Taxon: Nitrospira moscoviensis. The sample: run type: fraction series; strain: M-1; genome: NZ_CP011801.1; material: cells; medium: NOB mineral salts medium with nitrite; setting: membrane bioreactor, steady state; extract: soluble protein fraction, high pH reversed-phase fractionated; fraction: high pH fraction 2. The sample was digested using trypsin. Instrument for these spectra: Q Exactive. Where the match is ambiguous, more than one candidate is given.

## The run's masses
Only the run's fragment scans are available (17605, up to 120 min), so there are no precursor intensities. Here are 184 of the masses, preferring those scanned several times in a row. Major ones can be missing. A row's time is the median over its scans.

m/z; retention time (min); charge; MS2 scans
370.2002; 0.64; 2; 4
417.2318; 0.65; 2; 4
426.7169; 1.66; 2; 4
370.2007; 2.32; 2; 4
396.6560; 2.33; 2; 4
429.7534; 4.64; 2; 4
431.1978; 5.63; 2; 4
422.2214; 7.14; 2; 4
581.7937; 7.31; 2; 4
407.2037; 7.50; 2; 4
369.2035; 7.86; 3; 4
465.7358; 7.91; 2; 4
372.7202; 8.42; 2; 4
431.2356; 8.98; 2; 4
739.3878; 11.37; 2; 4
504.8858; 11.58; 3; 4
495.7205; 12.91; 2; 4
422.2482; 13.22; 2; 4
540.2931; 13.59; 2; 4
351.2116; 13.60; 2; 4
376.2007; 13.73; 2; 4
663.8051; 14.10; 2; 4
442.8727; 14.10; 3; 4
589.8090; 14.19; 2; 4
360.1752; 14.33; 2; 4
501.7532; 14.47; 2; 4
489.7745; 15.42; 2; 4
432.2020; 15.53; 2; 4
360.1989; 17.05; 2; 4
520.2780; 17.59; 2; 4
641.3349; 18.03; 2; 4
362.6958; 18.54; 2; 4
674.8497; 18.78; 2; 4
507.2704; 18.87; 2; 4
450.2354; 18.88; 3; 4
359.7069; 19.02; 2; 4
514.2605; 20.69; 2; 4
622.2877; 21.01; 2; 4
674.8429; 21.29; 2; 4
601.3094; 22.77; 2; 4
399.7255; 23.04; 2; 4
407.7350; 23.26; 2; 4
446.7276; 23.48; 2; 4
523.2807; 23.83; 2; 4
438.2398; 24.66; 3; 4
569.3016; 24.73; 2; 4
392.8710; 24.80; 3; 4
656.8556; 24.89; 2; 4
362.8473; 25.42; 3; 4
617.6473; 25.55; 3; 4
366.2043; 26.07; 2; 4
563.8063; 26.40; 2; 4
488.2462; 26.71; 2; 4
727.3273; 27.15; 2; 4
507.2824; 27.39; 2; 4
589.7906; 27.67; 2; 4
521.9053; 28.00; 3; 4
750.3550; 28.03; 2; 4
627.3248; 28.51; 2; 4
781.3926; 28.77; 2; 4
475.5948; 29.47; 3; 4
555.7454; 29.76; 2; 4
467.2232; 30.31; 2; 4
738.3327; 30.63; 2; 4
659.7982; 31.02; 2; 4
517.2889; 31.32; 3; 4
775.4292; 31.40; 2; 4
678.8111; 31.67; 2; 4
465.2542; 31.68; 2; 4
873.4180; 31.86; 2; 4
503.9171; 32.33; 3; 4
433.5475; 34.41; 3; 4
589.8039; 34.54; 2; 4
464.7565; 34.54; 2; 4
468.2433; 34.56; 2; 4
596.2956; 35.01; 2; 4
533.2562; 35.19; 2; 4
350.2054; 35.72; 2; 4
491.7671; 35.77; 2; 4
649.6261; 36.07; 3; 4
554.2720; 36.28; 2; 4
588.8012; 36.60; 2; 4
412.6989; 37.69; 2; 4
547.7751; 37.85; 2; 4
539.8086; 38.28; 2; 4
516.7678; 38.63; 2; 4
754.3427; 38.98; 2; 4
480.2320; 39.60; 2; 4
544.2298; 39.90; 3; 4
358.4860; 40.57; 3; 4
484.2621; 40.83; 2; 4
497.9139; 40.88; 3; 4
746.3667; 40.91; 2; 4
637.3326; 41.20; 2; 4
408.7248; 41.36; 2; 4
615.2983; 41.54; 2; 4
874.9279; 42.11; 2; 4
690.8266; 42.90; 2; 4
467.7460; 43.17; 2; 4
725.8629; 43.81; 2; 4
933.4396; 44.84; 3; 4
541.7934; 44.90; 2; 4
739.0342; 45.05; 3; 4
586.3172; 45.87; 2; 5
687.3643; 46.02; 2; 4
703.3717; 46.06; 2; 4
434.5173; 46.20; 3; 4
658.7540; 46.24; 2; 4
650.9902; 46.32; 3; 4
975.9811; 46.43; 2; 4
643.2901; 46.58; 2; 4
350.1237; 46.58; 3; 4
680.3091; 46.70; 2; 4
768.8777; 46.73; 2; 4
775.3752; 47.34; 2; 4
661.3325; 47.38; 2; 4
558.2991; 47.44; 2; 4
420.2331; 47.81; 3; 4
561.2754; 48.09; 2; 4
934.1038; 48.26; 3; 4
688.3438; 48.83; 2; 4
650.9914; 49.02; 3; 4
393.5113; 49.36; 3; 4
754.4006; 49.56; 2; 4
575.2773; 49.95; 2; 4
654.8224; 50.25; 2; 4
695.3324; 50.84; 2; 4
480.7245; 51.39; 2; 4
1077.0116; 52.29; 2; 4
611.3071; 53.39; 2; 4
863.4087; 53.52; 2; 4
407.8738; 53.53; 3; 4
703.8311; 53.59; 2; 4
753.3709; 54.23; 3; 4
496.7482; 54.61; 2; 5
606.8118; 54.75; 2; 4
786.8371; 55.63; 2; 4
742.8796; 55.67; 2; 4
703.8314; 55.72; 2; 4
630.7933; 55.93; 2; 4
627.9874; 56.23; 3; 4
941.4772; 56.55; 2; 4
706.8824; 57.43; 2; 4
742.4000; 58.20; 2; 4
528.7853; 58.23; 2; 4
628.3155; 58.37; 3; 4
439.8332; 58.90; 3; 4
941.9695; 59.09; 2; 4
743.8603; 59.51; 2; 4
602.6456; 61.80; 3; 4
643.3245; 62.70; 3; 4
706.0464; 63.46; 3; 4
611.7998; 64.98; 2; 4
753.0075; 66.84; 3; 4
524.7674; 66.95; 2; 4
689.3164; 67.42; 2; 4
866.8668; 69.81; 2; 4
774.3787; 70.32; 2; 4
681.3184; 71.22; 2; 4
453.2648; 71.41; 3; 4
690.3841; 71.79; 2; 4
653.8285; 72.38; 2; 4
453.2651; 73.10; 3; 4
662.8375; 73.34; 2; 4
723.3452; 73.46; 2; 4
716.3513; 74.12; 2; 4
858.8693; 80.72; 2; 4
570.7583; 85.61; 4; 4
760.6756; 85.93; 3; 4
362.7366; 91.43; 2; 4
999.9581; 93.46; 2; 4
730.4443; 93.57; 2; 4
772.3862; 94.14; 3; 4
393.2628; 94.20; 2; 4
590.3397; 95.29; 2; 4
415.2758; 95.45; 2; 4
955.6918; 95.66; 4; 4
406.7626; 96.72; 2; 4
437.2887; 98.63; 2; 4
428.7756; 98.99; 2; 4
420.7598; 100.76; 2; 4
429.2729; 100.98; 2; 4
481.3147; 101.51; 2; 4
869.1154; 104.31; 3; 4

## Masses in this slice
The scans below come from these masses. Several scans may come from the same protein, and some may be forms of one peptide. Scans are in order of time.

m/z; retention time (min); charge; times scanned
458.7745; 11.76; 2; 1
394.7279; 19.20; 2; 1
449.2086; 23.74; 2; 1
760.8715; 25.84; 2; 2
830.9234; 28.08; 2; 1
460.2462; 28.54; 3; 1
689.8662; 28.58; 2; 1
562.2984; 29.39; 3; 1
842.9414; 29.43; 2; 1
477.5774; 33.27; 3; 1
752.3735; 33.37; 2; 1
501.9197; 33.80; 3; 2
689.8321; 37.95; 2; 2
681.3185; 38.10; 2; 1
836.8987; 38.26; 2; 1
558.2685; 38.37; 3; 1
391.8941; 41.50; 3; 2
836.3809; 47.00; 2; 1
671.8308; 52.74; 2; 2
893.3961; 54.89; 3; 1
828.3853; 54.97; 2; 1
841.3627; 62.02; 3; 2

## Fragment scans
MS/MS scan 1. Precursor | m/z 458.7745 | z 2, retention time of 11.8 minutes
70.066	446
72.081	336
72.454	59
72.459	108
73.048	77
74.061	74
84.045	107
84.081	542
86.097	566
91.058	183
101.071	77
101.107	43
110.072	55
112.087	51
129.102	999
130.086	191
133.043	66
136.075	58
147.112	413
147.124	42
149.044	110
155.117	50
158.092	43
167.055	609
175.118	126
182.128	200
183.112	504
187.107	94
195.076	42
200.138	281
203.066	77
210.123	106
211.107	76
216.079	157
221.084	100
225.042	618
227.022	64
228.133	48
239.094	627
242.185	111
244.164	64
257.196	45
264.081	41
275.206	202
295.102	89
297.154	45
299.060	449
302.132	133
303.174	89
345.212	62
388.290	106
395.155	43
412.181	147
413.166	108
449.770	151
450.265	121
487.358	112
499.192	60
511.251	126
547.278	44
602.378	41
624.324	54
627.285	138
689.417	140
Proposed sequence: QVSDVLKK
Reliability: 0.99
Source protein: OmpA-like domain-containing protein (NITMOv2_2507, A0A0K2GD97)
Fragment assignments:
70.066	446	n/a
72.081	336	imm. V
72.454	59	n/a
72.459	108	n/a
73.048	77	n/a
74.061	74	n/a
84.045	107	imm. Q-NH3
84.081	542	imm. K-NH3
86.097	566	imm. L/I
91.058	183	n/a
101.071	77	a1
101.107	43	imm. K
110.072	55	n/a
112.087	51	n/a
129.102	999	y1-H2O
130.086	191	y1-NH3
133.043	66	n/a
136.075	58	n/a
147.112	413	y1
147.124	42	n/a
149.044	110	n/a
155.117	50	n/a
158.092	43	n/a
167.055	609	n/a
175.118	126	n/a
182.128	200	n/a
183.112	504	n/a
187.107	94	n/a
195.076	42	n/a
200.138	281	a2
203.066	77	n/a
210.123	106	b2-H2O
211.107	76	b2-NH3
216.079	157	n/a
221.084	100	n/a
225.042	618	n/a
227.022	64	n/a
228.133	48	b2
239.094	627	n/a
242.185	111	n/a
244.164	64	n/a
257.196	45	y2-H2O
264.081	41	n/a
275.206	202	y2
295.102	89	n/a
297.154	45	b3-H2O
299.060	449	n/a
302.132	133	internal VSD
303.174	89	n/a
345.212	62	y6 2+
388.290	106	y3
395.155	43	n/a
412.181	147	b4-H2O
413.166	108	b4-NH3
449.770	151	prec-H2O 2+
450.265	121	prec-NH3 2+
487.358	112	y4
499.192	60	n/a
511.251	126	b5-H2O
547.278	44	n/a
602.378	41	n/a
624.324	54	n/a
627.285	138	n/a
689.417	140	y6

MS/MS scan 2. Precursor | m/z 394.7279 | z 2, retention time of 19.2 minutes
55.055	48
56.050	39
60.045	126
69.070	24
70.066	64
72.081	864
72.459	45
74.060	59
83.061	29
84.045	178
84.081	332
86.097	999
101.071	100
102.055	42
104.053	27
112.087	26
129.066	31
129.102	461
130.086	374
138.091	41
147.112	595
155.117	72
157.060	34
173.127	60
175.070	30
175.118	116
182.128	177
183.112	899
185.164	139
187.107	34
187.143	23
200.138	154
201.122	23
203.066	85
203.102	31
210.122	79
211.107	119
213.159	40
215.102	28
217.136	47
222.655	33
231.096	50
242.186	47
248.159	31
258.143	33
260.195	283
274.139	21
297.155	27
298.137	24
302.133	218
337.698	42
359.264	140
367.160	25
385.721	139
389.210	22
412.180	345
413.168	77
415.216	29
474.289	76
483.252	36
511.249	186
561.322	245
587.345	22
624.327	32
Against scan 1, this peptide measures about 128.09 Da lighter. Shared peaks include scan 1's y1. Moved by the same mass: scan 1's y3 to 260.195 (y2 here), y4 to 359.264 (y3 here), y6 to 561.322 (y5 here).
Proposed sequence: QVSDVLK
Reliability: 0.99
Source protein: OmpA-like domain-containing protein (NITMOv2_2507, A0A0K2GD97)
Fragment assignments:
55.055	48	n/a
56.050	39	n/a
60.045	126	imm. S
69.070	24	n/a
70.066	64	n/a
72.081	864	imm. V
72.459	45	n/a
74.060	59	n/a
83.061	29	n/a
84.045	178	imm. Q-NH3
84.081	332	imm. K-NH3
86.097	999	imm. L/I
101.071	100	a1
102.055	42	n/a
104.053	27	n/a
112.087	26	n/a
129.066	31	n/a
129.102	461	y1-H2O
130.086	374	y1-NH3
138.091	41	n/a
147.112	595	y1
155.117	72	n/a
157.060	34	n/a
173.127	60	n/a
175.070	30	internal SD-CO
175.118	116	n/a
182.128	177	n/a
183.112	899	n/a
185.164	139	internal VL-CO
187.107	34	internal VS
187.143	23	n/a
200.138	154	a2
201.122	23	n/a
203.066	85	internal SD
203.102	31	n/a
210.122	79	b2-H2O
211.107	119	b2-NH3
213.159	40	internal VL
215.102	28	internal DV
217.136	47	n/a
222.655	33	n/a
231.096	50	n/a
242.186	47	y2-H2O
248.159	31	n/a
258.143	33	n/a
260.195	283	y2
274.139	21	n/a
297.155	27	b3-H2O
298.137	24	b3-NH3
302.133	218	internal VSD
337.698	42	n/a
359.264	140	y3
367.160	25	n/a
385.721	139	prec-H2O 2+
389.210	22	n/a
412.180	345	b4-H2O
413.168	77	b4-NH3
415.216	29	internal SDVL
474.289	76	y4
483.252	36	n/a
511.249	186	b5-H2O
561.322	245	y5
587.345	22	n/a
624.327	32	b6-H2O

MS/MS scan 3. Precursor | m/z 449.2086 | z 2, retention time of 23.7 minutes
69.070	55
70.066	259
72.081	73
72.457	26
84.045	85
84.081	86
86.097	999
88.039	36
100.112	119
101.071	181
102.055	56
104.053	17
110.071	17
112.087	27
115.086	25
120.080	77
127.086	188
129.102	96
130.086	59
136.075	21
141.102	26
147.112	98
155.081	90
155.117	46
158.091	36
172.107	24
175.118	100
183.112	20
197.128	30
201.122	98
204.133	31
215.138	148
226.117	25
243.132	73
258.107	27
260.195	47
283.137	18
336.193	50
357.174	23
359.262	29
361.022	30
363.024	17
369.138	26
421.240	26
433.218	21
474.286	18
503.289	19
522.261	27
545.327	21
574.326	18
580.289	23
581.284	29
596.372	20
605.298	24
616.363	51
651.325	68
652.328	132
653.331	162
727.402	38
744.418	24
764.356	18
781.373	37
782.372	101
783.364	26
Proposed sequence: DLM[Oxidation]GGNFK
Reliability: 0.90
Source protein: FeS cluster assembly protein (iscA, A0A0K2GJ83)
Fragment assignments:
69.070	55	n/a
70.066	259	n/a
72.081	73	n/a
72.457	26	n/a
84.045	85	n/a
84.081	86	imm. K-NH3
86.097	999	imm. L/I
88.039	36	a1
100.112	119	n/a
101.071	181	n/a
102.055	56	n/a
104.053	17	imm. M
110.071	17	n/a
112.087	27	n/a
115.086	25	n/a
120.080	77	imm. F
127.086	188	n/a
129.102	96	y1-H2O
130.086	59	y1-NH3
136.075	21	n/a
141.102	26	n/a
147.112	98	y1
155.081	90	n/a
155.117	46	n/a
158.091	36	n/a
172.107	24	n/a
175.118	100	n/a
183.112	20	n/a
197.128	30	n/a
201.122	98	a2
204.133	31	n/a
215.138	148	n/a
226.117	25	n/a
243.132	73	n/a
258.107	27	n/a
260.195	47	n/a
283.137	18	n/a
336.193	50	n/a
357.174	23	n/a
359.262	29	n/a
361.022	30	n/a
363.024	17	n/a
369.138	26	n/a
421.240	26	n/a
433.218	21	n/a
474.286	18	n/a
503.289	19	n/a
522.261	27	y5
545.327	21	n/a
574.326	18	n/a
580.289	23	n/a
581.284	29	n/a
596.372	20	n/a
605.298	24	n/a
616.363	51	n/a
651.325	68	n/a
652.328	132	n/a
653.331	162	n/a
727.402	38	n/a
744.418	24	n/a
764.356	18	n/a
781.373	37	n/a
782.372	101	y7
783.364	26	n/a

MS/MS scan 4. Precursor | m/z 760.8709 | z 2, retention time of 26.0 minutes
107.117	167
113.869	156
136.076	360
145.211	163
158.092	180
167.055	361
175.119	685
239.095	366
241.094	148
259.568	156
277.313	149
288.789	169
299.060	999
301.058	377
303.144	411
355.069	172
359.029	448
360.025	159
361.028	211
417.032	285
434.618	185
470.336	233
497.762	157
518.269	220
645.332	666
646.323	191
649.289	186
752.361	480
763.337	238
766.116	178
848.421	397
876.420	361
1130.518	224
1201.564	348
Proposed sequence: YRAEENIPSASQR
Reliability: 0.90
Source protein: RNA polymerase, sigma-54 (Sigma N) factor (rpoN, A0A0K2G9L8)
Fragment assignments:
107.117	167	n/a
113.869	156	n/a
136.076	360	imm. Y
145.211	163	n/a
158.092	180	y1-NH3
167.055	361	n/a
175.119	685	y1
239.095	366	n/a
241.094	148	n/a
259.568	156	n/a
277.313	149	n/a
288.789	169	n/a
299.060	999	n/a
301.058	377	n/a
303.144	411	b2-NH3
355.069	172	n/a
359.029	448	n/a
360.025	159	n/a
361.028	211	n/a
417.032	285	n/a
434.618	185	n/a
470.336	233	n/a
497.762	157	n/a
518.269	220	n/a
645.332	666	y6
646.323	191	n/a
649.289	186	b5
752.361	480	prec-NH3 2+
763.337	238	b6
766.116	178	n/a
848.421	397	a7
876.420	361	b7
1130.518	224	n/a
1201.564	348	n/a

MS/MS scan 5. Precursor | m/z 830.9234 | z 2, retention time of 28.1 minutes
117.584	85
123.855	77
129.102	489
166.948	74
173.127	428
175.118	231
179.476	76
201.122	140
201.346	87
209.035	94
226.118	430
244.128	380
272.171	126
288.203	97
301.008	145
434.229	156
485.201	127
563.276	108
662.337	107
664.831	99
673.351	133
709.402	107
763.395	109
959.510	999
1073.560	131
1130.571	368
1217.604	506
Proposed sequence: SIDKSGNPVTVETTGR
Reliability: 0.99
Source protein: Chorismate synthase (aroC, A0A0K2GA01)
Fragment assignments:
117.584	85	n/a
123.855	77	n/a
129.102	489	n/a
166.948	74	n/a
173.127	428	a2
175.118	231	y1
179.476	76	n/a
201.122	140	b2
201.346	87	n/a
209.035	94	n/a
226.118	430	n/a
244.128	380	internal DK
272.171	126	n/a
288.203	97	n/a
301.008	145	n/a
434.229	156	y4
485.201	127	n/a
563.276	108	y5
662.337	107	y6
664.831	99	b13 2+
673.351	133	y13 2+
709.402	107	n/a
763.395	109	y7
959.510	999	y9
1073.560	131	y10
1130.571	368	y11
1217.604	506	y12

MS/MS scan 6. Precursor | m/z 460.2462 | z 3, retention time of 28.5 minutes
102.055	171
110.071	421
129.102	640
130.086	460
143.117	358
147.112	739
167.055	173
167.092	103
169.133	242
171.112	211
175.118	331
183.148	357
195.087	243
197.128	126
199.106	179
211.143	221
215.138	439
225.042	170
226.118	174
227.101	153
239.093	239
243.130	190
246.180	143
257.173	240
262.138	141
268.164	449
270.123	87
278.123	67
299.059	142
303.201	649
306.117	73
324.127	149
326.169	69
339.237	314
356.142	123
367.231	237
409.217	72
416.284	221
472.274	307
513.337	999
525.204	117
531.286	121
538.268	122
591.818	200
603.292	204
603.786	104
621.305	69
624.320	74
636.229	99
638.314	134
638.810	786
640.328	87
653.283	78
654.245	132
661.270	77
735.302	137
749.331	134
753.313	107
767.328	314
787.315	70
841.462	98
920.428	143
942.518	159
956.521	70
Proposed sequence: IEGHTDNVPIGVK
Reliability: 0.99
Source protein: OmpA-like domain-containing protein (NITMOv2_2507, A0A0K2GD97)
Fragment assignments:
102.055	171	imm. E
110.071	421	imm. H
129.102	640	y1-H2O
130.086	460	y1-NH3
143.117	358	n/a
147.112	739	y1
167.055	173	n/a
167.092	103	n/a
169.133	242	n/a
171.112	211	n/a
175.118	331	n/a
183.148	357	n/a
195.087	243	n/a
197.128	126	n/a
199.106	179	n/a
211.143	221	n/a
215.138	439	a2
225.042	170	n/a
226.118	174	n/a
227.101	153	n/a
239.093	239	n/a
243.130	190	b2
246.180	143	y2
257.173	240	y5 2+
262.138	141	n/a
268.164	449	internal PIG
270.123	87	n/a
278.123	67	n/a
299.059	142	n/a
303.201	649	y3
306.117	73	internal EGH-H2O
324.127	149	internal EGH
326.169	69	n/a
339.237	314	n/a
356.142	123	n/a
367.231	237	internal VPIG
409.217	72	n/a
416.284	221	y4
472.274	307	n/a
513.337	999	y5
525.204	117	n/a
531.286	121	y10-H2O 2+
538.268	122	n/a
591.818	200	n/a
603.292	204	n/a
603.786	104	n/a
621.305	69	n/a
624.320	74	y12-H2O 2+
636.229	99	n/a
638.314	134	n/a
638.810	786	n/a
640.328	87	n/a
653.283	78	b6
654.245	132	n/a
661.270	77	n/a
735.302	137	n/a
749.331	134	n/a
753.313	107	n/a
767.328	314	b7
787.315	70	n/a
841.462	98	n/a
920.428	143	n/a
942.518	159	y9
956.521	70	n/a

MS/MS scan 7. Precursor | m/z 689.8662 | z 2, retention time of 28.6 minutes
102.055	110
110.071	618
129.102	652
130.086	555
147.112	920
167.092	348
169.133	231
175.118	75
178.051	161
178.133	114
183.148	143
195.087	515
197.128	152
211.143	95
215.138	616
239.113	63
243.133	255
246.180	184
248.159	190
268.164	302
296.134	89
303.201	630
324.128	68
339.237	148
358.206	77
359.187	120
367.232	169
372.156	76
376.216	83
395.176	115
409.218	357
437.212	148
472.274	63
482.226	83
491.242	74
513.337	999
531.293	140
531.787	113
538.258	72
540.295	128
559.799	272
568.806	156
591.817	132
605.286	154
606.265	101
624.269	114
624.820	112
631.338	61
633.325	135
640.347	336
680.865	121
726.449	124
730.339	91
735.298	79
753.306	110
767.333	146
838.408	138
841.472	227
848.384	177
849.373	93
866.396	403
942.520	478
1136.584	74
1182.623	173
The same neutral mass as scan 6, at another charge and at about the same time. The peaks in common include scan 6's b2, b7, y1, y2, y3, y5 and y9.
Proposed sequence: IEGHTDNVPIGVK
Reliability: 0.99
Source protein: OmpA-like domain-containing protein (NITMOv2_2507, A0A0K2GD97)
Fragment assignments:
102.055	110	imm. E
110.071	618	imm. H
129.102	652	y1-H2O
130.086	555	y1-NH3
147.112	920	y1
167.092	348	internal GH-CO
169.133	231	internal VP-CO
175.118	75	n/a
178.051	161	n/a
178.133	114	n/a
183.148	143	internal PI-CO
195.087	515	internal GH
197.128	152	internal VP
211.143	95	internal PI
215.138	616	a2
239.113	63	internal HT
243.133	255	b2
246.180	184	y2
248.159	190	n/a
268.164	302	internal PIG
296.134	89	internal GHT
303.201	630	y3
324.128	68	internal EGH
339.237	148	n/a
358.206	77	n/a
359.187	120	n/a
367.232	169	internal VPIG
372.156	76	n/a
376.216	83	n/a
395.176	115	n/a
409.218	357	a4
437.212	148	b4
472.274	63	n/a
482.226	83	b9 2+
491.242	74	n/a
513.337	999	y5
531.293	140	y10-H2O 2+
531.787	113	n/a
538.258	72	b5
540.295	128	y10 2+
559.799	272	y11-H2O 2+
568.806	156	y11 2+
591.817	132	n/a
605.286	154	n/a
606.265	101	n/a
624.269	114	n/a
624.820	112	n/a
631.338	61	n/a
633.325	135	y12 2+
640.347	336	n/a
680.865	121	prec-H2O 2+
726.449	124	y7
730.339	91	n/a
735.298	79	n/a
753.306	110	n/a
767.333	146	b7
838.408	138	n/a
841.472	227	y8
848.384	177	b8-H2O
849.373	93	b8-NH3
866.396	403	b8
942.520	478	y9
1136.584	74	n/a
1182.623	173	n/a

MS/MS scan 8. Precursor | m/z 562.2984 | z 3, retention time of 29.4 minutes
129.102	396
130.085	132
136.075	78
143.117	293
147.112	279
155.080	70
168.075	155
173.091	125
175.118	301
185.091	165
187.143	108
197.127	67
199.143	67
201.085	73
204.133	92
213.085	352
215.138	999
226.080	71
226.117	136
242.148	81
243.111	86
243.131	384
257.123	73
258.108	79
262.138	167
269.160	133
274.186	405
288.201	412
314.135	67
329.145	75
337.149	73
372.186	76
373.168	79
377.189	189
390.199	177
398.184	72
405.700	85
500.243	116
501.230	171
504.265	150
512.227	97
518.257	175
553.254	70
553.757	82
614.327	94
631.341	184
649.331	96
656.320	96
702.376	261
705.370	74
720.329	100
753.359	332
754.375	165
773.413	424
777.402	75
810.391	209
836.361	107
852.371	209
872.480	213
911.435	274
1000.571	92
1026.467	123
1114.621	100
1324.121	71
Proposed sequence: LEAEQNKVAALQQDK
Reliability: 0.99
Source protein: OmpA-like domain-containing protein (NITMOv2_2507, A0A0K2GD97)
Fragment assignments:
129.102	396	y1-H2O
130.085	132	y1-NH3
136.075	78	n/a
143.117	293	n/a
147.112	279	y1
155.080	70	n/a
168.075	155	n/a
173.091	125	n/a
175.118	301	n/a
185.091	165	n/a
187.143	108	n/a
197.127	67	n/a
199.143	67	n/a
201.085	73	n/a
204.133	92	n/a
213.085	352	n/a
215.138	999	a2
226.080	71	n/a
226.117	136	n/a
242.148	81	internal VAA
243.111	86	n/a
243.131	384	b2
257.123	73	n/a
258.108	79	n/a
262.138	167	y2
269.160	133	n/a
274.186	405	n/a
288.201	412	n/a
314.135	67	n/a
329.145	75	internal AEQ
337.149	73	n/a
372.186	76	y3-H2O
373.168	79	y3-NH3
377.189	189	n/a
390.199	177	y3
398.184	72	n/a
405.700	85	n/a
500.243	116	y4-H2O
501.230	171	y4-NH3
504.265	150	n/a
512.227	97	n/a
518.257	175	y4
553.254	70	b5-H2O
553.757	82	n/a
614.327	94	n/a
631.341	184	y5
649.331	96	n/a
656.320	96	n/a
702.376	261	y6
705.370	74	n/a
720.329	100	n/a
753.359	332	n/a
754.375	165	n/a
773.413	424	y7
777.402	75	y14-H2O 2+
810.391	209	n/a
836.361	107	n/a
852.371	209	n/a
872.480	213	y8
911.435	274	n/a
1000.571	92	y9
1026.467	123	n/a
1114.621	100	y10
1324.121	71	n/a

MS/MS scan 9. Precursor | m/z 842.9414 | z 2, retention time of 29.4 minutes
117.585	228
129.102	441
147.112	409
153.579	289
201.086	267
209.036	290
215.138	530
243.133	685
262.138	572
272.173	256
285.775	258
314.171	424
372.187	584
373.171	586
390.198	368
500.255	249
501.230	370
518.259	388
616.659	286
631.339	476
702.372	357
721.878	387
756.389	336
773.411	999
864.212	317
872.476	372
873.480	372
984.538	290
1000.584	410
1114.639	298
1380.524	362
Same neutral mass as scan 8, at another charge and at about the same time. Shared peaks include that scan's y3, y4, y5, y6, y7, y8, y9 and y10.
Proposed sequence: LEAEQNKVAALQQDK
Reliability: 0.99
Source protein: OmpA-like domain-containing protein (NITMOv2_2507, A0A0K2GD97)
Fragment assignments:
117.585	228	n/a
129.102	441	y1-H2O
147.112	409	y1
153.579	289	n/a
201.086	267	internal EA
209.036	290	n/a
215.138	530	a2
243.133	685	b2
262.138	572	y2
272.173	256	n/a
285.775	258	n/a
314.171	424	b3
372.187	584	y3-H2O
373.171	586	y3-NH3
390.198	368	y3
500.255	249	y4-H2O
501.230	370	y4-NH3
518.259	388	y4
616.659	286	n/a
631.339	476	y5
702.372	357	y6
721.878	387	y13 2+
756.389	336	y7-NH3
773.411	999	y7
864.212	317	n/a
872.476	372	y8
873.480	372	y8 isotope
984.538	290	n/a
1000.584	410	y9
1114.639	298	y10
1380.524	362	n/a

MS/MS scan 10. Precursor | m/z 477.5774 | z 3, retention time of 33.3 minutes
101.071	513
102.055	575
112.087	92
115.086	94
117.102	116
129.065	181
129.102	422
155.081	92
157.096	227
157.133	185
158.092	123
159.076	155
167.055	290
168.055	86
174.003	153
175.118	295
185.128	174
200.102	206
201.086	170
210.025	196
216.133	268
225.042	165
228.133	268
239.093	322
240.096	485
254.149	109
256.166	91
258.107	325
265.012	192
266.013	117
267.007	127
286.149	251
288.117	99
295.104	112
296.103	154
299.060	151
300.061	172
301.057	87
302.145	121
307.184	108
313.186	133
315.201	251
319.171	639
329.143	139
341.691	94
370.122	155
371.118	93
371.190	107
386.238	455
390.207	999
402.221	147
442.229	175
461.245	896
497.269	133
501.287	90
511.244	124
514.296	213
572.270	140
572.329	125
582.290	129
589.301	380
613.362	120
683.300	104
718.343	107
Proposed sequence: LAQELSAEQAAGSR
Reliability: 0.99
Source protein: OmpA-like domain-containing protein (NITMOv2_2507, A0A0K2GD97)
Fragment assignments:
101.071	513	imm. Q
102.055	575	imm. E
112.087	92	imm. R-NH3
115.086	94	n/a
117.102	116	n/a
129.065	181	n/a
129.102	422	n/a
155.081	92	n/a
157.096	227	n/a
157.133	185	a2
158.092	123	y1-NH3
159.076	155	n/a
167.055	290	n/a
168.055	86	n/a
174.003	153	n/a
175.118	295	y1
185.128	174	b2
200.102	206	internal AAG
201.086	170	n/a
210.025	196	n/a
216.133	268	n/a
225.042	165	n/a
228.133	268	n/a
239.093	322	n/a
240.096	485	n/a
254.149	109	n/a
256.166	91	n/a
258.107	325	n/a
265.012	192	n/a
266.013	117	n/a
267.007	127	n/a
286.149	251	y6-H2O 2+
288.117	99	internal SAE
295.104	112	n/a
296.103	154	n/a
299.060	151	n/a
300.061	172	n/a
301.057	87	n/a
302.145	121	y3-NH3
307.184	108	n/a
313.186	133	b3
315.201	251	n/a
319.171	639	y3
329.143	139	internal AQE
341.691	94	n/a
370.122	155	n/a
371.118	93	n/a
371.190	107	internal QEL
386.238	455	n/a
390.207	999	y4
402.221	147	n/a
442.229	175	b4
461.245	896	y5
497.269	133	n/a
501.287	90	n/a
511.244	124	n/a
514.296	213	n/a
572.270	140	y6-NH3
572.329	125	n/a
582.290	129	n/a
589.301	380	y6
613.362	120	n/a
683.300	104	n/a
718.343	107	y7

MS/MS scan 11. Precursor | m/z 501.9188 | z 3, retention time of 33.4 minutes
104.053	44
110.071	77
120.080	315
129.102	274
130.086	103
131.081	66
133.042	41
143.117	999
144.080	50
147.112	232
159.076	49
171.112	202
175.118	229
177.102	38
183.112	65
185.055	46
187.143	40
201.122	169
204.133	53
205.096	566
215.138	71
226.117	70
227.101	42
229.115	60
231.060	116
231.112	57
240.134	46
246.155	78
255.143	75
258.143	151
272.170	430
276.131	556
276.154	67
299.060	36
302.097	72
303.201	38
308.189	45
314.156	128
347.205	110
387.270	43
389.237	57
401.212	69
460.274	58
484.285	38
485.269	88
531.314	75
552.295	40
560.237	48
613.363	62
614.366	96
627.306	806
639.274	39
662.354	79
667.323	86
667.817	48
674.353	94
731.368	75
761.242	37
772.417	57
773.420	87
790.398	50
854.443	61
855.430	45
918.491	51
Proposed sequence: AVDDANKQMAALEK
Reliability: 0.99
Source protein: OmpA-like domain-containing protein (NITMOv2_2507, A0A0K2GD97)
Fragment assignments:
104.053	44	imm. M
110.071	77	n/a
120.080	315	n/a
129.102	274	y1-H2O
130.086	103	y1-NH3
131.081	66	n/a
133.042	41	n/a
143.117	999	a2
144.080	50	n/a
147.112	232	y1
159.076	49	n/a
171.112	202	b2
175.118	229	n/a
177.102	38	n/a
183.112	65	n/a
185.055	46	n/a
187.143	40	n/a
201.122	169	n/a
204.133	53	n/a
205.096	566	n/a
215.138	71	n/a
226.117	70	n/a
227.101	42	n/a
229.115	60	n/a
231.060	116	n/a
231.112	57	n/a
240.134	46	n/a
246.155	78	n/a
255.143	75	n/a
258.143	151	a3
272.170	430	n/a
276.131	556	n/a
276.154	67	y2
299.060	36	n/a
302.097	72	internal DDA
303.201	38	n/a
308.189	45	n/a
314.156	128	n/a
347.205	110	n/a
387.270	43	n/a
389.237	57	y3
401.212	69	n/a
460.274	58	y4
484.285	38	n/a
485.269	88	n/a
531.314	75	y5
552.295	40	y10 2+
560.237	48	n/a
613.363	62	n/a
614.366	96	n/a
627.306	806	n/a
639.274	39	n/a
662.354	79	y6
667.323	86	y12 2+
667.817	48	n/a
674.353	94	n/a
731.368	75	n/a
761.242	37	n/a
772.417	57	n/a
773.420	87	n/a
790.398	50	n/a
854.443	61	n/a
855.430	45	n/a
918.491	51	n/a

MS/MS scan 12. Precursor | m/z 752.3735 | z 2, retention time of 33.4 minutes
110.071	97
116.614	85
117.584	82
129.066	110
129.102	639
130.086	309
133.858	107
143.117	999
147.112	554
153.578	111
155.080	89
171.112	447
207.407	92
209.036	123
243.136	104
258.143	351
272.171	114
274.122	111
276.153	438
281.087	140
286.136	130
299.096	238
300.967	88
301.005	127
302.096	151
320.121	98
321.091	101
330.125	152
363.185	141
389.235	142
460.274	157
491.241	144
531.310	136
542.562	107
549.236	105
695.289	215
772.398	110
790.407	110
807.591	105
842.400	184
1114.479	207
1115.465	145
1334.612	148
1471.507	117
Same neutral mass as scan 11, at another charge and at about the same time. Recurring here: that scan's b2, y1, y2, y3, y4 and y5.
Proposed sequence: AVDDANKQMAALEK
Reliability: 0.99
Source protein: OmpA-like domain-containing protein (NITMOv2_2507, A0A0K2GD97)
Fragment assignments:
110.071	97	n/a
116.614	85	n/a
117.584	82	n/a
129.066	110	n/a
129.102	639	y1-H2O
130.086	309	y1-NH3
133.858	107	n/a
143.117	999	a2
147.112	554	y1
153.578	111	n/a
155.080	89	n/a
171.112	447	b2
207.407	92	n/a
209.036	123	n/a
243.136	104	n/a
258.143	351	a3
272.171	114	n/a
274.122	111	internal MAA
276.153	438	y2
281.087	140	n/a
286.136	130	b3
299.096	238	n/a
300.967	88	n/a
301.005	127	n/a
302.096	151	internal DDA
320.121	98	n/a
321.091	101	n/a
330.125	152	internal VDD
363.185	141	n/a
389.235	142	y3
460.274	157	y4
491.241	144	n/a
531.310	136	y5
542.562	107	n/a
549.236	105	n/a
695.289	215	n/a
772.398	110	y7-H2O
790.407	110	y7
807.591	105	n/a
842.400	184	b8
1114.479	207	n/a
1115.465	145	n/a
1334.612	148	n/a
1471.507	117	n/a

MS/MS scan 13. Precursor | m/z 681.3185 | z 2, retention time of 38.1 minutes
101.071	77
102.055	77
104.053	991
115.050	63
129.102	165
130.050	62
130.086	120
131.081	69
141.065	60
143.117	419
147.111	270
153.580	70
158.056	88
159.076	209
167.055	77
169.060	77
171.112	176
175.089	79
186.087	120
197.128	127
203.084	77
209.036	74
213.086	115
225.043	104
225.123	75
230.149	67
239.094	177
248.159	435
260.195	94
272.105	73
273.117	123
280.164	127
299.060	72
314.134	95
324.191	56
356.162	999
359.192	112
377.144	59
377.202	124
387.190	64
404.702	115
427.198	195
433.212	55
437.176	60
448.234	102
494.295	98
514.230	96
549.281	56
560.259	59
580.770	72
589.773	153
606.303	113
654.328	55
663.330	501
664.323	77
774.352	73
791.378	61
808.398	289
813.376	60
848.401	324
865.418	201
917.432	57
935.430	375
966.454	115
Proposed sequence: [Gln->pyro-Glu]-QLMASGQGGTAETK
Reliability: 0.99
Source protein: RNA polymerase, sigma-54 (Sigma N) factor (rpoN, A0A0K2G9L8)
Fragment assignments:
101.071	77	imm. Q
102.055	77	imm. E
104.053	991	imm. M
115.050	63	internal GG
129.102	165	y1-H2O
130.050	62	n/a
130.086	120	y1-NH3
131.081	69	internal AS-CO
141.065	60	internal AS-H2O
143.117	419	n/a
147.111	270	y1
153.580	70	n/a
158.056	88	n/a
159.076	209	internal AS
167.055	77	n/a
169.060	77	n/a
171.112	176	n/a
175.089	79	internal MA-CO
186.087	120	internal GQ
197.128	127	a2
203.084	77	internal MA
209.036	74	n/a
213.086	115	n/a
225.043	104	n/a
225.123	75	b2
230.149	67	y2-H2O
239.094	177	n/a
248.159	435	y2
260.195	94	n/a
272.105	73	n/a
273.117	123	internal SGQ
280.164	127	n/a
299.060	72	n/a
314.134	95	n/a
324.191	56	n/a
356.162	999	b3
359.192	112	y3-H2O
377.144	59	n/a
377.202	124	y3
387.190	64	y8-H2O 2+
404.702	115	n/a
427.198	195	b4
433.212	55	n/a
437.176	60	n/a
448.234	102	y4
494.295	98	n/a
514.230	96	b5
549.281	56	y5
560.259	59	y12-H2O 2+
580.770	72	n/a
589.773	153	n/a
606.303	113	y6
654.328	55	n/a
663.330	501	y7
664.323	77	n/a
774.352	73	y8-NH3
791.378	61	y8
808.398	289	n/a
813.376	60	n/a
848.401	324	y9
865.418	201	n/a
917.432	57	y10-H2O
935.430	375	y10
966.454	115	n/a

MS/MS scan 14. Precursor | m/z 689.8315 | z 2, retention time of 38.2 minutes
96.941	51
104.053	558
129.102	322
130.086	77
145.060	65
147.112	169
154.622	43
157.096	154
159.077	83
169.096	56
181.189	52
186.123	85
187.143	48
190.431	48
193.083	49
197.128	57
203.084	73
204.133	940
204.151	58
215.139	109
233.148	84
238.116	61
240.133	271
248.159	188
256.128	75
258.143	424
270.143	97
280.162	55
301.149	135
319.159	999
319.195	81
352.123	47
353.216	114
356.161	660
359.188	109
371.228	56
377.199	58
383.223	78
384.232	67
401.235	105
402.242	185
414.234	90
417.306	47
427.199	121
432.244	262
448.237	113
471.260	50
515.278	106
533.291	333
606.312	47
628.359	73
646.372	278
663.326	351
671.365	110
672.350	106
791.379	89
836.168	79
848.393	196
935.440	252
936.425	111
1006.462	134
Compared with scan 13, this peptide measures about 17.03 Da heavier. The peaks in common include that scan's y2, y3, y4, y6, y7, y8, y9 and y10.
Proposed sequence: QLMASGQGGTAETK
Reliability: 0.99
Source protein: RNA polymerase, sigma-54 (Sigma N) factor (rpoN, A0A0K2G9L8)
Fragment assignments:
96.941	51	n/a
104.053	558	imm. M
129.102	322	y1-H2O
130.086	77	y1-NH3
145.060	65	n/a
147.112	169	y1
154.622	43	n/a
157.096	154	n/a
159.077	83	n/a
169.096	56	n/a
181.189	52	n/a
186.123	85	n/a
187.143	48	n/a
190.431	48	n/a
193.083	49	n/a
197.128	57	n/a
203.084	73	n/a
204.133	940	n/a
204.151	58	n/a
215.139	109	n/a
233.148	84	n/a
238.116	61	n/a
240.133	271	n/a
248.159	188	y2
256.128	75	n/a
258.143	424	n/a
270.143	97	n/a
280.162	55	n/a
301.149	135	n/a
319.159	999	n/a
319.195	81	n/a
352.123	47	n/a
353.216	114	n/a
356.161	660	b3-NH3
359.188	109	y3-H2O
371.228	56	n/a
377.199	58	y3
383.223	78	n/a
384.232	67	n/a
401.235	105	n/a
402.242	185	n/a
414.234	90	n/a
417.306	47	n/a
427.199	121	b4-NH3
432.244	262	n/a
448.237	113	y4
471.260	50	n/a
515.278	106	n/a
533.291	333	n/a
606.312	47	y6
628.359	73	n/a
646.372	278	n/a
663.326	351	y7
671.365	110	n/a
672.350	106	n/a
791.379	89	y8
836.168	79	n/a
848.393	196	y9
935.440	252	y10
936.425	111	n/a
1006.462	134	y11

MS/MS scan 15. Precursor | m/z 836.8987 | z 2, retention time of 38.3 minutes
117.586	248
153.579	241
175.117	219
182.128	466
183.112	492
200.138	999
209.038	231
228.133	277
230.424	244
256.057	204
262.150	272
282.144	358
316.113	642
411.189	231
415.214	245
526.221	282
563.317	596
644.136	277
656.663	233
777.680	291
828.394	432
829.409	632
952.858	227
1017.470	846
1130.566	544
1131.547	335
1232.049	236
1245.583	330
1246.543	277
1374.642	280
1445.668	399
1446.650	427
Proposed sequence: QVAEDIGMHESTISR
Reliability: 0.99
Source protein: RNA polymerase, sigma-54 (Sigma N) factor (rpoN, A0A0K2G9L8)
Fragment assignments:
117.586	248	n/a
153.579	241	n/a
175.117	219	y1
182.128	466	n/a
183.112	492	n/a
200.138	999	a2
209.038	231	n/a
228.133	277	b2
230.424	244	n/a
256.057	204	n/a
262.150	272	y2
282.144	358	b3-NH3
316.113	642	internal AED
411.189	231	b4-NH3
415.214	245	y7 2+
526.221	282	b5-NH3
563.317	596	y5
644.136	277	n/a
656.663	233	n/a
777.680	291	n/a
828.394	432	prec-NH3 2+
829.409	632	y7
952.858	227	n/a
1017.470	846	y9
1130.566	544	y10
1131.547	335	n/a
1232.049	236	n/a
1245.583	330	y11
1246.543	277	n/a
1374.642	280	y12
1445.668	399	y13
1446.650	427	n/a

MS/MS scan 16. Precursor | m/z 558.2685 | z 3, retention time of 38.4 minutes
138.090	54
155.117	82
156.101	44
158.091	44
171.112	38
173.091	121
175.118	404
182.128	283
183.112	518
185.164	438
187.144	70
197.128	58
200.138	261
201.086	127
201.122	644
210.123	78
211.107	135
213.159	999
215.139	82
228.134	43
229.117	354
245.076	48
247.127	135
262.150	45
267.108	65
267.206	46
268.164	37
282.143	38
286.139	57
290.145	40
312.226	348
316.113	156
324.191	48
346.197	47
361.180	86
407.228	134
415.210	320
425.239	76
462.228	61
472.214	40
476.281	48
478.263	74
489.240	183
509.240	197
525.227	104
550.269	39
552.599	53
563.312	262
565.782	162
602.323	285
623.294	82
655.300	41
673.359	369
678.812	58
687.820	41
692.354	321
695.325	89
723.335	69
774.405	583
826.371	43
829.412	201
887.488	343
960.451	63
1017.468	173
Same neutral mass as scan 15, at another charge and at about the same time. The peaks in common include that scan's b2, y1, y2, y5, y7, y7 2+ and y9.
Proposed sequence: QVAEDIGMHESTISR
Reliability: 0.99
Source protein: RNA polymerase, sigma-54 (Sigma N) factor (rpoN, A0A0K2G9L8)
Fragment assignments:
138.090	54	n/a
155.117	82	n/a
156.101	44	n/a
158.091	44	y1-NH3
171.112	38	n/a
173.091	121	n/a
175.118	404	y1
182.128	283	n/a
183.112	518	n/a
185.164	438	n/a
187.144	70	n/a
197.128	58	n/a
200.138	261	a2
201.086	127	n/a
201.122	644	n/a
210.123	78	b2-H2O
211.107	135	b2-NH3
213.159	999	n/a
215.139	82	n/a
228.134	43	b2
229.117	354	n/a
245.076	48	n/a
247.127	135	n/a
262.150	45	y2
267.108	65	n/a
267.206	46	n/a
268.164	37	n/a
282.143	38	b3-NH3
286.139	57	internal DIG
290.145	40	n/a
312.226	348	n/a
316.113	156	internal AED
324.191	48	n/a
346.197	47	n/a
361.180	86	n/a
407.228	134	n/a
415.210	320	y7 2+
425.239	76	n/a
462.228	61	n/a
472.214	40	y8-NH3 2+
476.281	48	y4
478.263	74	n/a
489.240	183	n/a
509.240	197	y9 2+
525.227	104	b5-H2O
550.269	39	n/a
552.599	53	n/a
563.312	262	y5
565.782	162	y10 2+
602.323	285	n/a
623.294	82	y11 2+
655.300	41	n/a
673.359	369	n/a
678.812	58	y12-H2O 2+
687.820	41	y12 2+
692.354	321	y6
695.325	89	n/a
723.335	69	y13 2+
774.405	583	n/a
826.371	43	b8-H2O
829.412	201	y7
887.488	343	n/a
960.451	63	y8
1017.468	173	y9

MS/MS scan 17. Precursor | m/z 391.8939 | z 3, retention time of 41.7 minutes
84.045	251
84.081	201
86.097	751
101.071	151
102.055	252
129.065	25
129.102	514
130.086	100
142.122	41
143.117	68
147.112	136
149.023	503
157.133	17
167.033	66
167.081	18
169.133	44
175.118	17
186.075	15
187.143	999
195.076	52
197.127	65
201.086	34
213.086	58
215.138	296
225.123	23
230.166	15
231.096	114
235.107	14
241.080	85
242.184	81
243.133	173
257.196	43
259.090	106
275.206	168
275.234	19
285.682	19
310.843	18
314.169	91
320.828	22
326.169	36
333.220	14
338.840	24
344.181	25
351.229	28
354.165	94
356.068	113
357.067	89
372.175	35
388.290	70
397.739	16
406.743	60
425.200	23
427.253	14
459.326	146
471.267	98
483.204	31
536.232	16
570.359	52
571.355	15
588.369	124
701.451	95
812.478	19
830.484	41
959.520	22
Proposed sequence: TLEELEALKK
Reliability: 0.99
Source protein: OmpA-like domain-containing protein (NITMOv2_2507, A0A0K2GD97)
Fragment assignments:
84.045	251	imm. E-H2O
84.081	201	imm. K-NH3
86.097	751	imm. L/I
101.071	151	n/a
102.055	252	imm. E
129.065	25	n/a
129.102	514	y1-H2O
130.086	100	y1-NH3
142.122	41	n/a
143.117	68	n/a
147.112	136	y1
149.023	503	n/a
157.133	17	n/a
167.033	66	n/a
167.081	18	n/a
169.133	44	n/a
175.118	17	n/a
186.075	15	n/a
187.143	999	a2
195.076	52	n/a
197.127	65	b2-H2O
201.086	34	internal EA
213.086	58	n/a
215.138	296	b2
225.123	23	internal LE-H2O
230.166	15	y4 2+
231.096	114	internal EE-CO
235.107	14	n/a
241.080	85	internal EE-H2O
242.184	81	internal LK
243.133	173	internal LE
257.196	43	y2-H2O
259.090	106	internal EE
275.206	168	y2
275.234	19	n/a
285.682	19	y5-H2O 2+
310.843	18	n/a
314.169	91	internal LEA
320.828	22	n/a
326.169	36	b3-H2O
333.220	14	n/a
338.840	24	n/a
344.181	25	b3
351.229	28	y6 2+
354.165	94	internal LEE-H2O
356.068	113	n/a
357.067	89	n/a
372.175	35	internal LEE
388.290	70	y3
397.739	16	n/a
406.743	60	y7-H2O 2+
425.200	23	n/a
427.253	14	internal LEAL
459.326	146	y4
471.267	98	y8-H2O 2+
483.204	31	n/a
536.232	16	n/a
570.359	52	y5-H2O
571.355	15	n/a
588.369	124	y5
701.451	95	y6
812.478	19	y7-H2O
830.484	41	n/a
959.520	22	n/a

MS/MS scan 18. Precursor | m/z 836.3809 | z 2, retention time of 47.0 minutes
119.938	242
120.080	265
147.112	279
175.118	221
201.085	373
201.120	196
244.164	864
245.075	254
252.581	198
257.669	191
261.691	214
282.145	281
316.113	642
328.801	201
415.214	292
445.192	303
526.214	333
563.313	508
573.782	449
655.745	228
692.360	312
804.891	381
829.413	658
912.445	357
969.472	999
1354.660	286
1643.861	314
Relative to scan 15, the neutral mass is about 1.04 Da lighter. The peaks in common include scan 15's y1, y5, y7 and y7 2+.
Proposed sequence: [Gln->pyro-Glu]-QVAEDIGM[Oxidation]HESTISR
Reliability: 0.90
Source protein: RNA polymerase, sigma-54 (Sigma N) factor (rpoN, A0A0K2G9L8)
Fragment assignments:
119.938	242	n/a
120.080	265	n/a
147.112	279	n/a
175.118	221	y1
201.085	373	n/a
201.120	196	n/a
244.164	864	n/a
245.075	254	n/a
252.581	198	n/a
257.669	191	n/a
261.691	214	n/a
282.145	281	b3
316.113	642	internal AED
328.801	201	n/a
415.214	292	y7 2+
445.192	303	n/a
526.214	333	b5
563.313	508	y5
573.782	449	y10 2+
655.745	228	n/a
692.360	312	y6
804.891	381	n/a
829.413	658	y7
912.445	357	n/a
969.472	999	y9-CH4SO
1354.660	286	n/a
1643.861	314	n/a

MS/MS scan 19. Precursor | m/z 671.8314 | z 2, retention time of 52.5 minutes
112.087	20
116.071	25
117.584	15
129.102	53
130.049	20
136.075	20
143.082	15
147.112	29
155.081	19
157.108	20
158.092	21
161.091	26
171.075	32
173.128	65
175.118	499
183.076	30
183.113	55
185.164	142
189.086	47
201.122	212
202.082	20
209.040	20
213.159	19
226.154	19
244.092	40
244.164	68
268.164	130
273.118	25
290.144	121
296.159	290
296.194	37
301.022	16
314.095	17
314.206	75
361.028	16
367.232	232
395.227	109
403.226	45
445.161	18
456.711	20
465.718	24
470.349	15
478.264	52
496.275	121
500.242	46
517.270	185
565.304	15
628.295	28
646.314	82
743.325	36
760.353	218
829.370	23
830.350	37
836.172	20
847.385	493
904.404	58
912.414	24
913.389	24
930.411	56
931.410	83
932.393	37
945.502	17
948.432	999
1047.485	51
Proposed sequence: [Gln->pyro-Glu]-QALVTSNENLDR
Reliability: 0.99
Source protein: OmpA-like domain-containing protein (NITMOv2_2507, A0A0K2GD97)
Fragment assignments:
112.087	20	imm. R-NH3
116.071	25	n/a
117.584	15	n/a
129.102	53	n/a
130.049	20	n/a
136.075	20	n/a
143.082	15	n/a
147.112	29	n/a
155.081	19	a2
157.108	20	y1-H2O
158.092	21	y1-NH3
161.091	26	internal TS-CO
171.075	32	internal TS-H2O
173.128	65	internal VT-CO
175.118	499	y1
183.076	30	b2
183.113	55	internal VT-H2O
185.164	142	internal LV-CO
189.086	47	internal TS
201.122	212	internal VT
202.082	20	internal SN
209.040	20	n/a
213.159	19	internal LV
226.154	19	n/a
244.092	40	internal NE
244.164	68	n/a
268.164	130	a3
273.118	25	y2-NH3
290.144	121	y2
296.159	290	b3
296.194	37	internal LVT-H2O
301.022	16	n/a
314.095	17	n/a
314.206	75	internal LVT
361.028	16	n/a
367.232	232	a4
395.227	109	b4
403.226	45	y3
445.161	18	n/a
456.711	20	n/a
465.718	24	y8-H2O 2+
470.349	15	n/a
478.264	52	b5-H2O
496.275	121	b5
500.242	46	y4-NH3
517.270	185	y4
565.304	15	n/a
628.295	28	n/a
646.314	82	y5
743.325	36	y6-NH3
760.353	218	y6
829.370	23	y7-H2O
830.350	37	n/a
836.172	20	n/a
847.385	493	y7
904.404	58	n/a
912.414	24	n/a
913.389	24	n/a
930.411	56	n/a
931.410	83	y8-NH3
932.393	37	n/a
945.502	17	n/a
948.432	999	y8
1047.485	51	n/a

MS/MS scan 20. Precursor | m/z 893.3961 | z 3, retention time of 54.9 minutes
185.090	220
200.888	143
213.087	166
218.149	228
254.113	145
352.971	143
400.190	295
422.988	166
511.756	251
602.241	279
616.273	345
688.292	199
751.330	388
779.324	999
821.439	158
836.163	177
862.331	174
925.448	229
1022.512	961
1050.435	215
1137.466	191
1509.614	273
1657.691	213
Proposed sequence: RAGDSEYPSSSQDEFPSYEQTVAK
Reliability: 0.90
Source protein: RNA polymerase, sigma-54 (Sigma N) factor (rpoN, A0A0K2G9L8)
Fragment assignments:
185.090	220	internal PS
200.888	143	n/a
213.087	166	n/a
218.149	228	y2
254.113	145	n/a
352.971	143	n/a
400.190	295	b4
422.988	166	n/a
511.756	251	y9 2+
602.241	279	n/a
616.273	345	b6
688.292	199	n/a
751.330	388	a7
779.324	999	b7
821.439	158	n/a
836.163	177	n/a
862.331	174	n/a
925.448	229	y8
1022.512	961	y9
1050.435	215	b10
1137.466	191	b11
1509.614	273	b14
1657.691	213	n/a

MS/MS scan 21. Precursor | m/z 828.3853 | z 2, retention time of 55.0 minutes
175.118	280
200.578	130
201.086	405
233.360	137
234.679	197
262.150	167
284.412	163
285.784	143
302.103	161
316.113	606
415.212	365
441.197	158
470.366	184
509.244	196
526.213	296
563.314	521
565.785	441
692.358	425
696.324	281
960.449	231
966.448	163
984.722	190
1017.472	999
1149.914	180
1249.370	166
Relative to scan 18, this peptide measures about 15.99 Da lighter. The peaks in common include that scan's b5, y1, y5, y6 and y7 2+. Moved by the same mass, divided by the ion's charge: that scan's y10 2+ to 565.785.
Proposed sequence: [Gln->pyro-Glu]-QVAEDIGMHESTISR
Reliability: 0.99
Source protein: RNA polymerase, sigma-54 (Sigma N) factor (rpoN, A0A0K2G9L8)
Fragment assignments:
175.118	280	y1
200.578	130	n/a
201.086	405	internal AE
233.360	137	n/a
234.679	197	n/a
262.150	167	y2
284.412	163	n/a
285.784	143	n/a
302.103	161	n/a
316.113	606	internal AED
415.212	365	y7 2+
441.197	158	n/a
470.366	184	n/a
509.244	196	y9 2+
526.213	296	b5
563.314	521	y5
565.785	441	y10 2+
692.358	425	y6
696.324	281	b7
960.449	231	y8
966.448	163	n/a
984.722	190	n/a
1017.472	999	y9
1149.914	180	n/a
1249.370	166	n/a

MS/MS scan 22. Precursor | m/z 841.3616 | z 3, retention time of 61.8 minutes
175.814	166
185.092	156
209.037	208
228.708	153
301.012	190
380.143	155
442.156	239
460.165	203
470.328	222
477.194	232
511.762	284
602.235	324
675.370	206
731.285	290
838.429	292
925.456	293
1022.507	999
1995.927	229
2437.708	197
Against scan 20, the neutral mass is about 156.10 Da lighter. Recurring here: scan 20's y8, y9 and y9 2+. Shifted by that mass: scan 20's b6 to 460.165 (b5 here).
Proposed sequence: AGDSEYPSSSQDEFPSYEQTVAK
Reliability: 0.60
Source protein: RNA polymerase, sigma-54 (Sigma N) factor (rpoN, A0A0K2G9L8), if the peptide is right
Fragment assignments:
175.814	166	n/a
185.092	156	internal PS
209.037	208	n/a
228.708	153	n/a
301.012	190	n/a
380.143	155	internal SEY
442.156	239	b5-H2O
460.165	203	b5
470.328	222	n/a
477.194	232	internal SEYP
511.762	284	y9 2+
602.235	324	n/a
675.370	206	y6
731.285	290	n/a
838.429	292	y7
925.456	293	y8
1022.507	999	y9
1995.927	229	n/a
2437.708	197	n/a

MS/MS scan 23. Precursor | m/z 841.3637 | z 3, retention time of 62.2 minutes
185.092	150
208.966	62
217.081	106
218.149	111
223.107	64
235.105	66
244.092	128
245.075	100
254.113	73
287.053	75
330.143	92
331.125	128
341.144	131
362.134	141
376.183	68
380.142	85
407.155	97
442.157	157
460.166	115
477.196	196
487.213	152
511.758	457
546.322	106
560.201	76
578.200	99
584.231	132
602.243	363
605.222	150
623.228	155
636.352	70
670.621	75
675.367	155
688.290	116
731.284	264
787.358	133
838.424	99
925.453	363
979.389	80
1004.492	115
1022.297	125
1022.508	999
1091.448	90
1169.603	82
Against scan 20, this peptide measures about 156.10 Da lighter. Shared peaks include scan 20's y2, y8, y9 and y9 2+. Shifted by that mass: scan 20's b4 to 244.092 (b3 here), b6 to 460.166 (b5 here), b7 to 623.228 (b6 here).
Proposed sequence: AGDSEYPSSSQDEFPSYEQTVAK
Reliability: 0.99
Source protein: RNA polymerase, sigma-54 (Sigma N) factor (rpoN, A0A0K2G9L8)
Fragment assignments:
185.092	150	internal PS
208.966	62	n/a
217.081	106	internal SE
218.149	111	y2
223.107	64	n/a
235.105	66	n/a
244.092	128	b3
245.075	100	internal DE
254.113	73	n/a
287.053	75	n/a
330.143	92	n/a
331.125	128	b4
341.144	131	n/a
362.134	141	internal SEY-H2O
376.183	68	n/a
380.142	85	internal SEY
407.155	97	n/a
442.157	157	b5-H2O
460.166	115	b5
477.196	196	internal SEYP
487.213	152	internal PSSSQ
511.758	457	y9 2+
546.322	106	y5
560.201	76	n/a
578.200	99	n/a
584.231	132	n/a
602.243	363	internal PSSSQD
605.222	150	b6-H2O
623.228	155	b6
636.352	70	n/a
670.621	75	n/a
675.367	155	y6
688.290	116	n/a
731.284	264	n/a
787.358	133	n/a
838.424	99	y7
925.453	363	y8
979.389	80	n/a
1004.492	115	y9-H2O
1022.297	125	n/a
1022.508	999	y9
1091.448	90	n/a
1169.603	82	n/a

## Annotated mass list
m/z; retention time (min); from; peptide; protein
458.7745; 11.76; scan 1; QVSDVLKK; OmpA-like domain-containing protein (A0A0K2GD97)
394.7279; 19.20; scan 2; QVSDVLK; OmpA-like domain-containing protein (A0A0K2GD97)
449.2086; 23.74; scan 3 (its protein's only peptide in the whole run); DLM[Oxidation]GGNFK; iscA (rests on one peptide)
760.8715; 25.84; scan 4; YRAEENIPSASQR; rpoN
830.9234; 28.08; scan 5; SIDKSGNPVTVETTGR; aroC
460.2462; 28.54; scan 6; IEGHTDNVPIGVK; OmpA-like domain-containing protein (A0A0K2GD97)
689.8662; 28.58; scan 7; IEGHTDNVPIGVK; OmpA-like domain-containing protein (A0A0K2GD97)
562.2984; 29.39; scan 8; LEAEQNKVAALQQDK; OmpA-like domain-containing protein (A0A0K2GD97)
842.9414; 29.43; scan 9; LEAEQNKVAALQQDK; OmpA-like domain-containing protein (A0A0K2GD97)
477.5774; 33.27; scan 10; LAQELSAEQAAGSR; OmpA-like domain-containing protein (A0A0K2GD97)
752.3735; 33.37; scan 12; AVDDANKQMAALEK; OmpA-like domain-containing protein (A0A0K2GD97)
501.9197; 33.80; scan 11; AVDDANKQMAALEK; OmpA-like domain-containing protein (A0A0K2GD97)
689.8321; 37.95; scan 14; QLMASGQGGTAETK; rpoN
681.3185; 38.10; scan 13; [Gln->pyro-Glu]-QLMASGQGGTAETK; rpoN
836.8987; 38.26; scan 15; QVAEDIGMHESTISR; rpoN
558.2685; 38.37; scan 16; QVAEDIGMHESTISR; rpoN
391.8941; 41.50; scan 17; TLEELEALKK; OmpA-like domain-containing protein (A0A0K2GD97)
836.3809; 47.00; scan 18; [Gln->pyro-Glu]-QVAEDIGM[Oxidation]HESTISR; rpoN
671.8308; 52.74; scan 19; [Gln->pyro-Glu]-QALVTSNENLDR; OmpA-like domain-containing protein (A0A0K2GD97)
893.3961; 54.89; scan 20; RAGDSEYPSSSQDEFPSYEQTVAK; rpoN
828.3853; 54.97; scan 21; [Gln->pyro-Glu]-QVAEDIGMHESTISR; rpoN
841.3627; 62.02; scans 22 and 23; AGDSEYPSSSQDEFPSYEQTVAK; rpoN

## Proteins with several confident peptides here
- Scans 1, 2, 6, 7, 8, 9, 10, 11, 12, 17 and 19: 8 peptides of OmpA-like domain-containing protein (NITMOv2_2507, A0A0K2GD97). These scans cover residues 28-37, 64-77, 80-91, 151-164, 187-201, 409-416 and 424-436 of its 513 residues.
- Scans 4, 13, 14, 15, 16, 18, 20, 21 and 23: 5 peptides of RNA polymerase, sigma-54 (Sigma N) factor (rpoN, A0A0K2G9L8). These scans cover residues 107-130, 326-339, 392-406 and 486-498 of its 502 residues. Scan 22 may belong here too.